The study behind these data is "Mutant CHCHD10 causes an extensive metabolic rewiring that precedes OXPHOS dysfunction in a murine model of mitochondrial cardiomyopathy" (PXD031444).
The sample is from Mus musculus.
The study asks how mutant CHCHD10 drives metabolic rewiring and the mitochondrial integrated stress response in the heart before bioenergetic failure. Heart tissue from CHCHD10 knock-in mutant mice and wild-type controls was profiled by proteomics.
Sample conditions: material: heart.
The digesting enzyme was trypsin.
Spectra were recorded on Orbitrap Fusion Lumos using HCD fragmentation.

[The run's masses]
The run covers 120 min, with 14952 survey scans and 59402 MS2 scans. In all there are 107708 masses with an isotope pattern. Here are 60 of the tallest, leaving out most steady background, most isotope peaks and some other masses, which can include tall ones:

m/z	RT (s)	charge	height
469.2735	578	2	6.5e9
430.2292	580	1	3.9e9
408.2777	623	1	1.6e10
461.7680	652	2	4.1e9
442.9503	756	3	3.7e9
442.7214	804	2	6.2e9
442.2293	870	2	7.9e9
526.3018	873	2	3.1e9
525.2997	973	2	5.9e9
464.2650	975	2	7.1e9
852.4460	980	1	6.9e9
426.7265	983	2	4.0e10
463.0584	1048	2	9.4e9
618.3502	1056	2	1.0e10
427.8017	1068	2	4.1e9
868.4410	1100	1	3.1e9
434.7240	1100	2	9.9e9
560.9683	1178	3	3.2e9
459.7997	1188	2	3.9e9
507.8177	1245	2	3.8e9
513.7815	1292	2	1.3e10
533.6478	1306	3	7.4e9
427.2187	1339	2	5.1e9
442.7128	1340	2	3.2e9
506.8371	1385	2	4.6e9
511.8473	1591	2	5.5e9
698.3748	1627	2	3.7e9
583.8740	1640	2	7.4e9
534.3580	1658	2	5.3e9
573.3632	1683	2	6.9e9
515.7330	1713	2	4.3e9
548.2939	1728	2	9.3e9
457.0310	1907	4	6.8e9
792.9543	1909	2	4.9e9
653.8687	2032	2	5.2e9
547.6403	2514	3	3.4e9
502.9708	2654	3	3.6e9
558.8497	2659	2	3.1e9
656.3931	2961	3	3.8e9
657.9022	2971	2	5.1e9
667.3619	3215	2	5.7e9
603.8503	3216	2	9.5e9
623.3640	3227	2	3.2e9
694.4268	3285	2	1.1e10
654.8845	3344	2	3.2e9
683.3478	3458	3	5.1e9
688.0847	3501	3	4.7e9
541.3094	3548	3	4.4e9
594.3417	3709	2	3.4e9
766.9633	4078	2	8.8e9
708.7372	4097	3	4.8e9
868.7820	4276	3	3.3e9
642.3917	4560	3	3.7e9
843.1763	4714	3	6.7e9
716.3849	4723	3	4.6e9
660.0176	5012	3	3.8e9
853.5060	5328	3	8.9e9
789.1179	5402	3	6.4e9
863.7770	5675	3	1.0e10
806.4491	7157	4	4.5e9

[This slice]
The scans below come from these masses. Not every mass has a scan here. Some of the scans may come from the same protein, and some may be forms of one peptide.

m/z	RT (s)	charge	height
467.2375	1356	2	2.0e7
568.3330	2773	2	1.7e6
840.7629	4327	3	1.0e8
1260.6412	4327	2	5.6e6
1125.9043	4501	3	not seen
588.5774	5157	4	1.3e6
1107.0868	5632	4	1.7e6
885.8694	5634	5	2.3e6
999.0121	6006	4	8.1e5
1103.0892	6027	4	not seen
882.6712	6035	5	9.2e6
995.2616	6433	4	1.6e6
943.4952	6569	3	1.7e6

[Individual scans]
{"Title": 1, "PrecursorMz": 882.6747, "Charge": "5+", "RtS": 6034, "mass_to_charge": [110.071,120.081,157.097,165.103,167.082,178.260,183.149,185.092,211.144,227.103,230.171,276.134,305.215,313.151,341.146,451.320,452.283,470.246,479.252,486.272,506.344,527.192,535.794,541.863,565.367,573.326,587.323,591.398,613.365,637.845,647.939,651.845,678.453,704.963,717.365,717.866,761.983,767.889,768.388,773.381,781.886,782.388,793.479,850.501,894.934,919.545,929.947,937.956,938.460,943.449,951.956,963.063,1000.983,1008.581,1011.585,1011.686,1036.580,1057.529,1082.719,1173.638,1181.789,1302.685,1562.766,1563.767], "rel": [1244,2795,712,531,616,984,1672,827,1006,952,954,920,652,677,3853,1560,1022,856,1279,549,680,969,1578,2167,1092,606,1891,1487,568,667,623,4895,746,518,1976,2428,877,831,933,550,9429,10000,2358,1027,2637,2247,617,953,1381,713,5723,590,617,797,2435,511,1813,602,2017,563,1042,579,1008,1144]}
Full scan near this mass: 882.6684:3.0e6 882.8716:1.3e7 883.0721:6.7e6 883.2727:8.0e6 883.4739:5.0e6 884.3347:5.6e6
Fragment annotation:
y1 +K(tmtpro)	451.320
y3 +QK(tmtpro)	1011.686
y3++	506.344
y4 +A	1082.719
y4++	541.863
y5 +V	1181.789
y5++	591.398
y6++ +L	647.939
y7++ +N	704.963
y8++ +N	761.983
y11++ +PSM	919.545
y11+++	613.365
y12++ +S	963.063
y13++ +P	1011.585
b1 +(tmtpro)-F	452.283
b2 +I	565.367
b3 +L	678.453
b4 +D	793.479
b5 +G	850.501
b6 +W	1036.580
b7 +H	1173.638
b7++	587.323
b8 +E	1302.685
b8++	651.845
b9++ +M	717.365
b10 +E	1562.766
b10++	781.886
b12++ +PE	894.934
b13++ +N	951.956
b13-NH3++	943.449
a6	1008.581
internal PS-CO	157.097
internal PS-H2O	167.082
internal PL-CO	183.149
internal PS	185.092
internal PL	211.144
internal EP	227.103
internal FQ	276.134
internal QPS	313.151
internal PEN	341.146
internal PLFQ	486.272
internal HEME	527.192
H immonium	110.071
F immonium	120.081
cleaved tag	305.215
b9++ 13C	717.866
b10++ 13C	782.388
b10 13C	1563.767
Likeliest peptide: (tmtpro)-FILDGWHEMEPENPLFQPSPSMNNLVAQK(tmtpro)K(tmtpro)
Match probability: 0.99
Alternatives: none in contention

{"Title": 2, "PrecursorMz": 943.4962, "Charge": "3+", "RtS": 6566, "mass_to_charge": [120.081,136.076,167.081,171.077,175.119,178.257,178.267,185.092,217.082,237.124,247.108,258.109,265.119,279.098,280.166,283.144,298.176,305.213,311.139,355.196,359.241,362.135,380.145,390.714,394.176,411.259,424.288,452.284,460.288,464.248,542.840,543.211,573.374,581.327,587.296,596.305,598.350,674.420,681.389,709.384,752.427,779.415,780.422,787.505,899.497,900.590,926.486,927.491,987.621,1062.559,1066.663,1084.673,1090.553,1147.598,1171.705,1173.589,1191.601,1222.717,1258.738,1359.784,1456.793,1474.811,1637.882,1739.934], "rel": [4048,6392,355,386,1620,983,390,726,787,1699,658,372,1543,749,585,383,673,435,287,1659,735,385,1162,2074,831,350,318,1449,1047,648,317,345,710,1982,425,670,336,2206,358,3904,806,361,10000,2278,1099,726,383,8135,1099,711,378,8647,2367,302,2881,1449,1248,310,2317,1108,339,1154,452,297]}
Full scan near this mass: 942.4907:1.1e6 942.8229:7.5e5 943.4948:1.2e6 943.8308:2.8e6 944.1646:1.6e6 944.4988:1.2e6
Fragment annotation:
y1 +R	175.119
y3 +AI	359.241
y4 +T	460.288
y5 +L	573.374
y6 +T	674.420
y7 +L	787.505
y8 +I	900.590
y9 +S	987.621
y10 +P	1084.673
y10++	542.840
y11 +S	1171.705
y12 +S	1258.738
y13 +T	1359.784
y14 +D	1474.811
y15 +Y	1637.882
b1 +(tmtpro)-F	452.284
b2 +E	581.327
b3 +Q	709.384
b4 +A	780.422
b5 +F	927.491
b6 +Y	1090.553
b7 +T	1191.601
y10-H2O	1066.663
y14-H2O	1456.793
b7-H2O	1173.589
a1	424.288
a3	681.389
a4	752.427
a5	899.497
a6	1062.559
internal SP-H2O	167.081
internal SP	185.092
internal DT	217.082
internal YT-CO	237.124
internal YT-H2O	247.108
internal EQ	258.109
internal YT	265.119
internal YD	279.098
internal PSI-H2O	280.166
internal FY-CO	283.144
internal PSI	298.176
internal FY	311.139
internal TYD-H2O	362.135
internal TYD	380.145
internal PSIL	411.259
internal YTYD	543.211
F immonium	120.081
Y immonium	136.076
cleaved tag	305.213
Likeliest peptide: (tmtpro)-FEQAFYTYDTSSPSILTLTAIR
Match probability: 0.99
Alternatives: none in contention

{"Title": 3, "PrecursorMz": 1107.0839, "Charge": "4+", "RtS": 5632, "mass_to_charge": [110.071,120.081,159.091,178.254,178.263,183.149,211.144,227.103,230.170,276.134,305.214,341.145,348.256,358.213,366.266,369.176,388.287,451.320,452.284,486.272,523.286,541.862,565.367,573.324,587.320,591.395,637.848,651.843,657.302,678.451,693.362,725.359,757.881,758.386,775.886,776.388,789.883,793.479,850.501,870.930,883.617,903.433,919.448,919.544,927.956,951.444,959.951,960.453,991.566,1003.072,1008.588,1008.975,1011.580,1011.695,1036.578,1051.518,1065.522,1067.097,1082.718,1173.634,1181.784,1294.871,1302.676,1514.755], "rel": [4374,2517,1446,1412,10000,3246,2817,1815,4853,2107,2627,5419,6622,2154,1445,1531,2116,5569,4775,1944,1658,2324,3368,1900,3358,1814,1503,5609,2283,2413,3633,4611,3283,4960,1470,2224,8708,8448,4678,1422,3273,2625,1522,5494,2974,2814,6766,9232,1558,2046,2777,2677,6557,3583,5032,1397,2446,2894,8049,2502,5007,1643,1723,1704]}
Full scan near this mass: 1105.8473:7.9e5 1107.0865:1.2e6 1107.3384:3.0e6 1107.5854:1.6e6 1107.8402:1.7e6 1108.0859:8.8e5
Compared with scan 1, this peptide measures about 15.97 Da heavier. Recurring here: that scan's b8++, y1, y4, y4++, y5, y5++, y11++ and y13++. Shifted by that mass, divided by the ion's charge: that scan's b9++ to 725.359, b10++ to 789.883, b13++ to 959.951.
Fragment annotation:
y1 +K(tmtpro)	451.320
y2 +K(tmtpro)	883.617
y4 +AQ	1082.718
y4++	541.862
y5 +V	1181.784
y5++	591.395
y6 +L	1294.871
y11++	919.544
y13++ +PS	1011.580
b1 +(tmtpro)-F	452.284
b2 +I	565.367
b3 +L	678.451
b4 +D	793.479
b5 +G	850.501
b6 +W	1036.578
b7 +H	1173.634
b7++	587.320
b8 +E	1302.676
b8++	651.843
b9++ +M(ox)	725.359
b10++ +E	789.883
b13++ +PEN	959.951
y13-NH3++	1003.072
y14-NH3++	1067.097
b10-CH4SO	1514.755
b13-NH3++	951.444
a6	1008.588
internal PL-CO	183.149
internal PL	211.144
internal EP	227.103
internal FQ	276.134
internal PEN	341.145
internal PLF	358.213
internal PSPS	369.176
internal PLFQ	486.272
internal PSMNNL	657.302
H immonium	110.071
F immonium	120.081
W immonium	159.091
cleaved tag	305.214
b13++ 13C	960.453
Likeliest peptide: (tmtpro)-FILDGWHEM(ox)EPENPLFQPSPSMNNLVAQK(tmtpro)K(tmtpro)
Match probability: 0.99
Alternatives: none in contention

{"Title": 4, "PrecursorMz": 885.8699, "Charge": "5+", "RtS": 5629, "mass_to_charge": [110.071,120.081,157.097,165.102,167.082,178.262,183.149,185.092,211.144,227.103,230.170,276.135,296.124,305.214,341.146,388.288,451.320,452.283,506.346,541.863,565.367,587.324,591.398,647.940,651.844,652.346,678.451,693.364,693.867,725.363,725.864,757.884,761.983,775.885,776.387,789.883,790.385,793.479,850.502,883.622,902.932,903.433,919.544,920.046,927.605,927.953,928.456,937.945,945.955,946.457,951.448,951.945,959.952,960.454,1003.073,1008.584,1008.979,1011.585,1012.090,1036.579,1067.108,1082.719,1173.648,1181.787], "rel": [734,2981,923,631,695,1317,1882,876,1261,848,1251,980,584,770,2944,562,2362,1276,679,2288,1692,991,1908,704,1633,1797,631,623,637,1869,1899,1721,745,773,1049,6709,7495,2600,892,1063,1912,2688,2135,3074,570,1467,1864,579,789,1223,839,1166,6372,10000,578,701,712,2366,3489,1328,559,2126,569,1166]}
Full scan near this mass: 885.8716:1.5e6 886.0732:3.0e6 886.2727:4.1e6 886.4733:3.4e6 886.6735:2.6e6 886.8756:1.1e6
The same neutral mass as scan 3, at another charge and at about the same time. Recurring here: scan 3's y1, y2, y4, y4++, y5, y5++, y11++ and y13++.
Fragment annotation:
y1 +K(tmtpro)	451.320
y2 +K(tmtpro)	883.622
y3++ +Q	506.346
y4 +A	1082.719
y4++	541.863
y5 +V	1181.787
y5++	591.398
y6++ +L	647.940
y8++ +NN	761.983
y11++ +PSM	919.544
y13++ +PS	1011.585
b1 +(tmtpro)-F	452.283
b2 +I	565.367
b3 +L	678.451
b4 +D	793.479
b5 +G	850.502
b6 +W	1036.579
b7 +H	1173.648
b7++	587.324
b8++ +E	651.844
b9++ +M(ox)	725.363
b10++ +E	789.883
b12++ +PE	902.932
b13++ +N	959.952
y13-NH3++	1003.073
y14-NH3++	1067.108
b13-NH3++	951.448
a6	1008.584
internal PS-CO	157.097
internal PS-H2O	167.082
internal PL-CO	183.149
internal PS	185.092
internal PL	211.144
internal EP	227.103
internal FQ	276.135
internal PEN	341.146
H immonium	110.071
F immonium	120.081
cleaved tag	305.214
b8++ 13C	652.346
b9++ 13C	725.864
b10++ 13C	790.385
b12++ 13C	903.433
y11++ 13C	920.046
b13-NH3++ 13C	951.945
b13++ 13C	960.454
y13++ 13C	1012.090
Likeliest peptide: (tmtpro)-FILDGWHEM(ox)EPENPLFQPSPSMNNLVAQK(tmtpro)K(tmtpro)
Match probability: 0.99
Alternatives: none in contention

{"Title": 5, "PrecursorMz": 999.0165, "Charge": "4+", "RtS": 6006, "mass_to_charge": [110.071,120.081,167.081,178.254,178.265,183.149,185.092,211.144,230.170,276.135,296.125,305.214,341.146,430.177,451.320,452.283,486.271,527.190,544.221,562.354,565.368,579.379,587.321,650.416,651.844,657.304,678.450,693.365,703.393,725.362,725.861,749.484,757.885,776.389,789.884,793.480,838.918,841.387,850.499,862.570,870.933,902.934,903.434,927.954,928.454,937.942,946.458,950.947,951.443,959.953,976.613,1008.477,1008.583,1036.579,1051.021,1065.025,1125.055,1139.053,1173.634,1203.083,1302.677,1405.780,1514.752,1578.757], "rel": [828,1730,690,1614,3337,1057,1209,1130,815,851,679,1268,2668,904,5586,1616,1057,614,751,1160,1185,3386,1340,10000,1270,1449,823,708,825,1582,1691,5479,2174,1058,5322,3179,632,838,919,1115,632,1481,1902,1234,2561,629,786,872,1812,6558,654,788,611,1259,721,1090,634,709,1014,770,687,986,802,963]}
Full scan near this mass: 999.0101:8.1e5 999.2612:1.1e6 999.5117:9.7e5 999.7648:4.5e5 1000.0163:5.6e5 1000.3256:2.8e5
Relative to scan 3, the neutral mass is about 432.27 Da lighter. The peaks in common include that scan's b7, b7++, b8, b8++, b9++, b10++, b13++ and y1. Moved by the same mass, divided by the ion's charge: scan 3's y11++ to 703.393 (y10++ here).
Fragment annotation:
y1 +K(tmtpro)	451.320
y2 +Q	579.379
y3 +A	650.416
y4 +V	749.484
y5 +L	862.570
y6 +N	976.613
y10	1405.780
y10++	703.393
b1 +(tmtpro)-F	452.283
b2 +I	565.368
b3 +L	678.450
b4 +D	793.480
b5 +G	850.499
b6 +W	1036.579
b7 +H	1173.634
b7++	587.321
b8 +E	1302.677
b8++	651.844
b9++ +M(ox)	725.362
b10 +E	1578.757
b10++	789.884
b12++ +PE	902.934
b13++ +N	959.953
b14++ +P	1008.477
b15++ +L	1065.025
y2-NH3	562.354
b10-CH4SO	1514.752
b13-H2O++	950.947
b13-NH3++	951.443
a6	1008.583
internal PS-H2O	167.081
internal PL-CO	183.149
internal PS	185.092
internal PL	211.144
internal FQ	276.135
internal PEN	341.146
internal PSMN	430.177
internal PLFQ	486.271
internal PSMNN	544.221
internal PSMNNL	657.304
H immonium	110.071
F immonium	120.081
cleaved tag	305.214
b9++ 13C	725.861
b12++ 13C	903.434
Likeliest peptide: (tmtpro)-FILDGWHEM(ox)EPENPLFQPSPSMNNLVAQK(tmtpro)
Match probability: 0.90
Alternatives: none in contention

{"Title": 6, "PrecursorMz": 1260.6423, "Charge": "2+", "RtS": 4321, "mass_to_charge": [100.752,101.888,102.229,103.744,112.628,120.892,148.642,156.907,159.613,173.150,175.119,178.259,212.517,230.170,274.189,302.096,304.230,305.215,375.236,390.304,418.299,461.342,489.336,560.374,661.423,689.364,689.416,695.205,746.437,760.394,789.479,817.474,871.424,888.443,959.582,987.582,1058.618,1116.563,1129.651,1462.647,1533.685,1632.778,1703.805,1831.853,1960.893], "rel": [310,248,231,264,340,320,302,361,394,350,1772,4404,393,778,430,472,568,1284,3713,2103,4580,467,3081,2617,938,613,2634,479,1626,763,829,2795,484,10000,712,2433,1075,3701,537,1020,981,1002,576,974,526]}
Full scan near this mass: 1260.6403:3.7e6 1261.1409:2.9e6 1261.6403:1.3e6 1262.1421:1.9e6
Fragment annotation:
y1 +R	175.119
y2 +V	274.189
y3 +T	375.236
y6 +AQD	689.364
y7 +A	760.394
y9 +GA	888.443
y11 +LD	1116.563
y14 +AC(cam)D	1462.647
y15 +A	1533.685
y16 +V	1632.778
y17 +A	1703.805
y19 +GA	1831.853
y20 +E	1960.893
b1 +(tmtpro)-L	418.299
b2 +A	489.336
b3 +A	560.374
b4 +E	689.416
b5 +G	746.437
b6 +A	817.474
b8 +AV	987.582
b9 +A	1058.618
b10 +A	1129.651
y9-NH3	871.424
a1	390.304
a2	461.342
a4	661.423
a6	789.479
a8	959.582
cleaved tag	305.215
Likeliest peptide: (tmtpro)-LAAEGAAVAAC(cam)DLDGAAAQDTVR
Match probability: 0.99
Alternatives: none in contention

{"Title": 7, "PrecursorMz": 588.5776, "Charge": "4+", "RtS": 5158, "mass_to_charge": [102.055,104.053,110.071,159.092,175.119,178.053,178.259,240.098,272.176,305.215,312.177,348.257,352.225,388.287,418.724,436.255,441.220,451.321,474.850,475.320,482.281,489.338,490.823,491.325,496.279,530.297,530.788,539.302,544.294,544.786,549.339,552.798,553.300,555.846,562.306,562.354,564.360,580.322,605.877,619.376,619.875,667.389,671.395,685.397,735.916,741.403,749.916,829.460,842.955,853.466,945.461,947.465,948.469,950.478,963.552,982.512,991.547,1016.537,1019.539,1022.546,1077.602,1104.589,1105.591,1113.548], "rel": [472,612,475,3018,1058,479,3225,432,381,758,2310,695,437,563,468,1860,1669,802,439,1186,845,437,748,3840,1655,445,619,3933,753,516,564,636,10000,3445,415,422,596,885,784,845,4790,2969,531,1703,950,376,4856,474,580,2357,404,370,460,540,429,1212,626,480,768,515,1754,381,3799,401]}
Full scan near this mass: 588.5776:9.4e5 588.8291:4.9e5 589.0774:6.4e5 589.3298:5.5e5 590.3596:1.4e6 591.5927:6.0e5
Fragment annotation:
y1 +R	175.119
y2 +H	312.177
y3 +E	441.220
y5 +LI	667.389
y6 +W	853.466
y7 +E	982.512
y8 +M	1113.548
b1 +(tmtpro)-M	436.255
b2 +I	549.339
b3++ +K(tmtpro)	491.325
b4++ +E	555.846
b5++ +Q	619.875
b6++ +M	685.397
b7++ +E	749.916
b8++ +W	842.955
y6-NH3++	418.724
b7-NH3++	741.403
internal K(tmtpro)E	562.354
E immonium	102.055
M immonium	104.053
H immonium	110.071
W immonium	159.092
cleaved tag	305.215
Likeliest peptide: (tmtpro)-MIK(tmtpro)EQMEWLIEHR
Match probability: 0.99
Alternatives: none in contention

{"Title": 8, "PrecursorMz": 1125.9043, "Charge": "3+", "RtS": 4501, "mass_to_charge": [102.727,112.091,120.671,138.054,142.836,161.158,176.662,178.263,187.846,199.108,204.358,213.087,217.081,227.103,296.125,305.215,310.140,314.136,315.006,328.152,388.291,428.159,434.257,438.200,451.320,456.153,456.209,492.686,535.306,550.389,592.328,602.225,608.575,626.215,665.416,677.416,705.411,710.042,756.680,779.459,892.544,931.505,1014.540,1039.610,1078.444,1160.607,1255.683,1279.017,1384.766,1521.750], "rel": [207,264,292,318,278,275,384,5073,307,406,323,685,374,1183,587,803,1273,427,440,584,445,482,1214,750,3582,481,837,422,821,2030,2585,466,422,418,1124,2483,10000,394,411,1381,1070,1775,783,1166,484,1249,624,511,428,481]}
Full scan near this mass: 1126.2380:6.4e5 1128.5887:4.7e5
Fragment annotation: none
Likeliest peptide: no confident match

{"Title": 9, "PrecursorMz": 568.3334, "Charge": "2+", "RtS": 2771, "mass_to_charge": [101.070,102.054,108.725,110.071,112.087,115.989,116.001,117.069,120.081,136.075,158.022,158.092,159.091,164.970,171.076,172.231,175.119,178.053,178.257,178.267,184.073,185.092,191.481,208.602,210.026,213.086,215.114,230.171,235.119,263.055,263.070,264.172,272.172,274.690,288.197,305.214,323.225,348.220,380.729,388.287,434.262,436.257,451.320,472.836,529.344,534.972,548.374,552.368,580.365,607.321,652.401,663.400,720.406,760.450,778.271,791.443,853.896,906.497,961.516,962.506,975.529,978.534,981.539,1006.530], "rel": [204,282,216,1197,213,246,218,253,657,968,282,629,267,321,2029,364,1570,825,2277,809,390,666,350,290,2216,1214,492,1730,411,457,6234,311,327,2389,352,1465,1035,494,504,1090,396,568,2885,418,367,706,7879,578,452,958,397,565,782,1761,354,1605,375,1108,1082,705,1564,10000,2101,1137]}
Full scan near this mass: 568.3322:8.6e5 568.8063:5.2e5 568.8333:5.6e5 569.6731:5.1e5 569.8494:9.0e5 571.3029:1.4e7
Fragment annotation:
y1 +R	175.119
y5	529.344
b1 +(tmtpro)-M	436.257
b3 +GN	607.321
b4 +L	720.406
b5 +A	791.443
y1-NH3	158.092
y2-NH3	215.114
R-NH3 immonium	112.087
cleaved tag	305.214
Likeliest peptide: (tmtpro)-MGNLALGR
Match probability: 0.60
Alternatives: none in contention

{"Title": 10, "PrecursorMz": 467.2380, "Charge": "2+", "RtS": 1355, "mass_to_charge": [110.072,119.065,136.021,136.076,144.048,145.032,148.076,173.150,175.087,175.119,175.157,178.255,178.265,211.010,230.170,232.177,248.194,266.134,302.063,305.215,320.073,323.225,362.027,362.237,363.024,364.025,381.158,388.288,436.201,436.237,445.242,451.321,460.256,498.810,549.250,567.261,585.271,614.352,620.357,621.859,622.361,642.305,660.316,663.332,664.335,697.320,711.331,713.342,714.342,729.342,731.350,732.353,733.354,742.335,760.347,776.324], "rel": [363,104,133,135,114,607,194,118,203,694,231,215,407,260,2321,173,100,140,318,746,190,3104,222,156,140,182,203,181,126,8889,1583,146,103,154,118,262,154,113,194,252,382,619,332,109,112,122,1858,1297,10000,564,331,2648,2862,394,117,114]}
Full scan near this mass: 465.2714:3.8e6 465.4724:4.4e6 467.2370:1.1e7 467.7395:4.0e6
Fragment annotation: none
Likeliest peptide: no reliable match

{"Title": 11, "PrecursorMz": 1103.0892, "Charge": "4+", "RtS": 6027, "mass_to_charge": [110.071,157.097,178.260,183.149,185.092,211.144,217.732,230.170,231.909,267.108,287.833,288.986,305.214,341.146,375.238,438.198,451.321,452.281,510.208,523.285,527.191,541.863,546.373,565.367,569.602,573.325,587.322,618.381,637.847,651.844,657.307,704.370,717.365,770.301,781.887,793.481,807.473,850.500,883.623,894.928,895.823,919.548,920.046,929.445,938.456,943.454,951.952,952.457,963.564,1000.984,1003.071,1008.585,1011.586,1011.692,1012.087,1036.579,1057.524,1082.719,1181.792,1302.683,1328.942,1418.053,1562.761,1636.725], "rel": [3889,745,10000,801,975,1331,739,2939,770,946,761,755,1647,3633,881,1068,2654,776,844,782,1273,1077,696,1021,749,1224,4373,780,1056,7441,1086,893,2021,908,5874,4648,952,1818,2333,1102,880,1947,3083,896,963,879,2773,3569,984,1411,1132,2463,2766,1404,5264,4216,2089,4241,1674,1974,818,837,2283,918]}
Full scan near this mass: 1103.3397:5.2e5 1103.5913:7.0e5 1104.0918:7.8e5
Same neutral mass as scan 1, at another charge and at about the same time. Shared peaks include that scan's b12++, b13++, y1, y4, y4++, y5, y11++ and y13++.
Fragment annotation:
y1 +K(tmtpro)	451.321
y2 +K(tmtpro)	883.623
y4 +AQ	1082.719
y4++	541.863
y5 +V	1181.792
y11++	919.548
y13++ +PS	1011.586
b1 +(tmtpro)-F	452.281
b2 +I	565.367
b4 +LD	793.481
b5 +G	850.500
b6 +W	1036.579
b7++ +H	587.322
b8 +E	1302.683
b8++	651.844
b9++ +M	717.365
b10 +E	1562.761
b10++	781.887
b12++ +PE	894.928
b13++ +N	951.952
y13-NH3++	1003.071
a6	1008.585
internal PS-CO	157.097
internal PL-CO	183.149
internal PS	185.092
internal PL	211.144
internal HE	267.108
internal PEN	341.146
internal PENP	438.198
internal GWHE	510.208
internal HEME	527.191
internal PSMNNL	657.307
H immonium	110.071
cleaved tag	305.214
y11++ 13C	920.046
b13++ 13C	952.457
y13++ 13C	1012.087
Likeliest peptide: (tmtpro)-FILDGWHEMEPENPLFQPSPSMNNLVAQK(tmtpro)K(tmtpro)
Match probability: 0.99
Alternatives: none in contention

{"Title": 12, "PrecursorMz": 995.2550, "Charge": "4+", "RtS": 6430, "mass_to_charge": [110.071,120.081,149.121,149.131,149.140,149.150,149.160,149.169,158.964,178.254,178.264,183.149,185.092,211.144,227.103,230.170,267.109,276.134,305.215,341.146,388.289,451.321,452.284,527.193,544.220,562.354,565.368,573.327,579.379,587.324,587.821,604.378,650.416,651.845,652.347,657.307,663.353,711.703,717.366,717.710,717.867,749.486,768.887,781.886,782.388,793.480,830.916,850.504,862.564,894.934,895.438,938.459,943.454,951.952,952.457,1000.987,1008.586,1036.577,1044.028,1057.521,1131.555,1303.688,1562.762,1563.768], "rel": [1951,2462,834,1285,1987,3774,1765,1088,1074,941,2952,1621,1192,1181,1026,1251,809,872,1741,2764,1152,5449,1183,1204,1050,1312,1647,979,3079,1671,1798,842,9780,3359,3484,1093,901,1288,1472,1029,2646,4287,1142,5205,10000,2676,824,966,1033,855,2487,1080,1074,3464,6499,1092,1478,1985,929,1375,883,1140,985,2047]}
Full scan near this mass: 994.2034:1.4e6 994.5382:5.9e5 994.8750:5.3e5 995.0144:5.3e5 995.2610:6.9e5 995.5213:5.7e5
Relative to scan 5, the neutral mass is about 15.05 Da lighter. Recurring here: scan 5's b6, b7++, b8++, y1, y2, y3, y4 and y5. Shifted by that mass, divided by the ion's charge: that scan's b15++ to 1057.521.
Fragment annotation:
y1 +K(tmtpro)	451.321
y2 +Q	579.379
y3 +A	650.416
y4 +V	749.486
y5 +L	862.564
b1 +(tmtpro)-F	452.284
b2 +I	565.368
b4 +LD	793.480
b5 +G	850.504
b6 +W	1036.577
b7++ +H	587.324
b8++ +E	651.845
b9++ +M	717.366
b10 +E	1562.762
b10++	781.886
b12++ +PE	894.934
b13++ +N(deam)	952.457
b15++ +PL	1057.521
y2-NH3	562.354
a6	1008.586
internal PL-CO	183.149
internal PS	185.092
internal PL	211.144
internal EP	227.103
internal HE	267.109
internal FQ	276.134
internal HEME	527.193
internal PSMNN	544.220
internal PSMNNL	657.307
H immonium	110.071
F immonium	120.081
cleaved tag	305.215
b7++ 13C	587.821
b8++ 13C	652.347
Likeliest peptide: (tmtpro)-FILDGWHEMEPEN(deam)PLFQPSPSMNNLVAQK(tmtpro)
Match probability: 0.80
Alternatives: none in contention

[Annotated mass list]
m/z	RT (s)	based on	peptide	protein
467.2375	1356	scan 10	unlabelled	-
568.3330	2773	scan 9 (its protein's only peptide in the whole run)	(tmtpro)-MGNLALGR (uncertain)	Ntn4, if the peptide is right (rests on one peptide)
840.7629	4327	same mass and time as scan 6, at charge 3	(tmtpro)-LAAEGAAVAAC(cam)DLDGAAAQDTVR	Hsd17b8
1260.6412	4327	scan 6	(tmtpro)-LAAEGAAVAAC(cam)DLDGAAAQDTVR	Hsd17b8
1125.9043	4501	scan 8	unlabelled	-
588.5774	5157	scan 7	(tmtpro)-MIK(tmtpro)EQMEWLIEHR	Cul5
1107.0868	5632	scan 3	(tmtpro)-FILDGWHEM(ox)EPENPLFQPSPSMNNLVAQK(tmtpro)K(tmtpro)	Hadh
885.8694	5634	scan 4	(tmtpro)-FILDGWHEM(ox)EPENPLFQPSPSMNNLVAQK(tmtpro)K(tmtpro)	Hadh
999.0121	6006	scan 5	(tmtpro)-FILDGWHEM(ox)EPENPLFQPSPSMNNLVAQK(tmtpro)	Hadh
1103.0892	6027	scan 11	(tmtpro)-FILDGWHEMEPENPLFQPSPSMNNLVAQK(tmtpro)K(tmtpro)	Hadh
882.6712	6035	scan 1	(tmtpro)-FILDGWHEMEPENPLFQPSPSMNNLVAQK(tmtpro)K(tmtpro)	Hadh
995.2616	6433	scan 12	(tmtpro)-FILDGWHEMEPEN(deam)PLFQPSPSMNNLVAQK(tmtpro) (uncertain)	Hadh, if the peptide is right
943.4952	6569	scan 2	(tmtpro)-FEQAFYTYDTSSPSILTLTAIR	Nomo1

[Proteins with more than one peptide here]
- Scans 1, 3, 4, 5 and 11: 2 peptides of Hydroxyacyl-coenzyme A dehydrogenase, mitochondrial (Hadh, Q61425). These scans cover residues 272-301 of its 314 residues. Scan 12 may belong here too.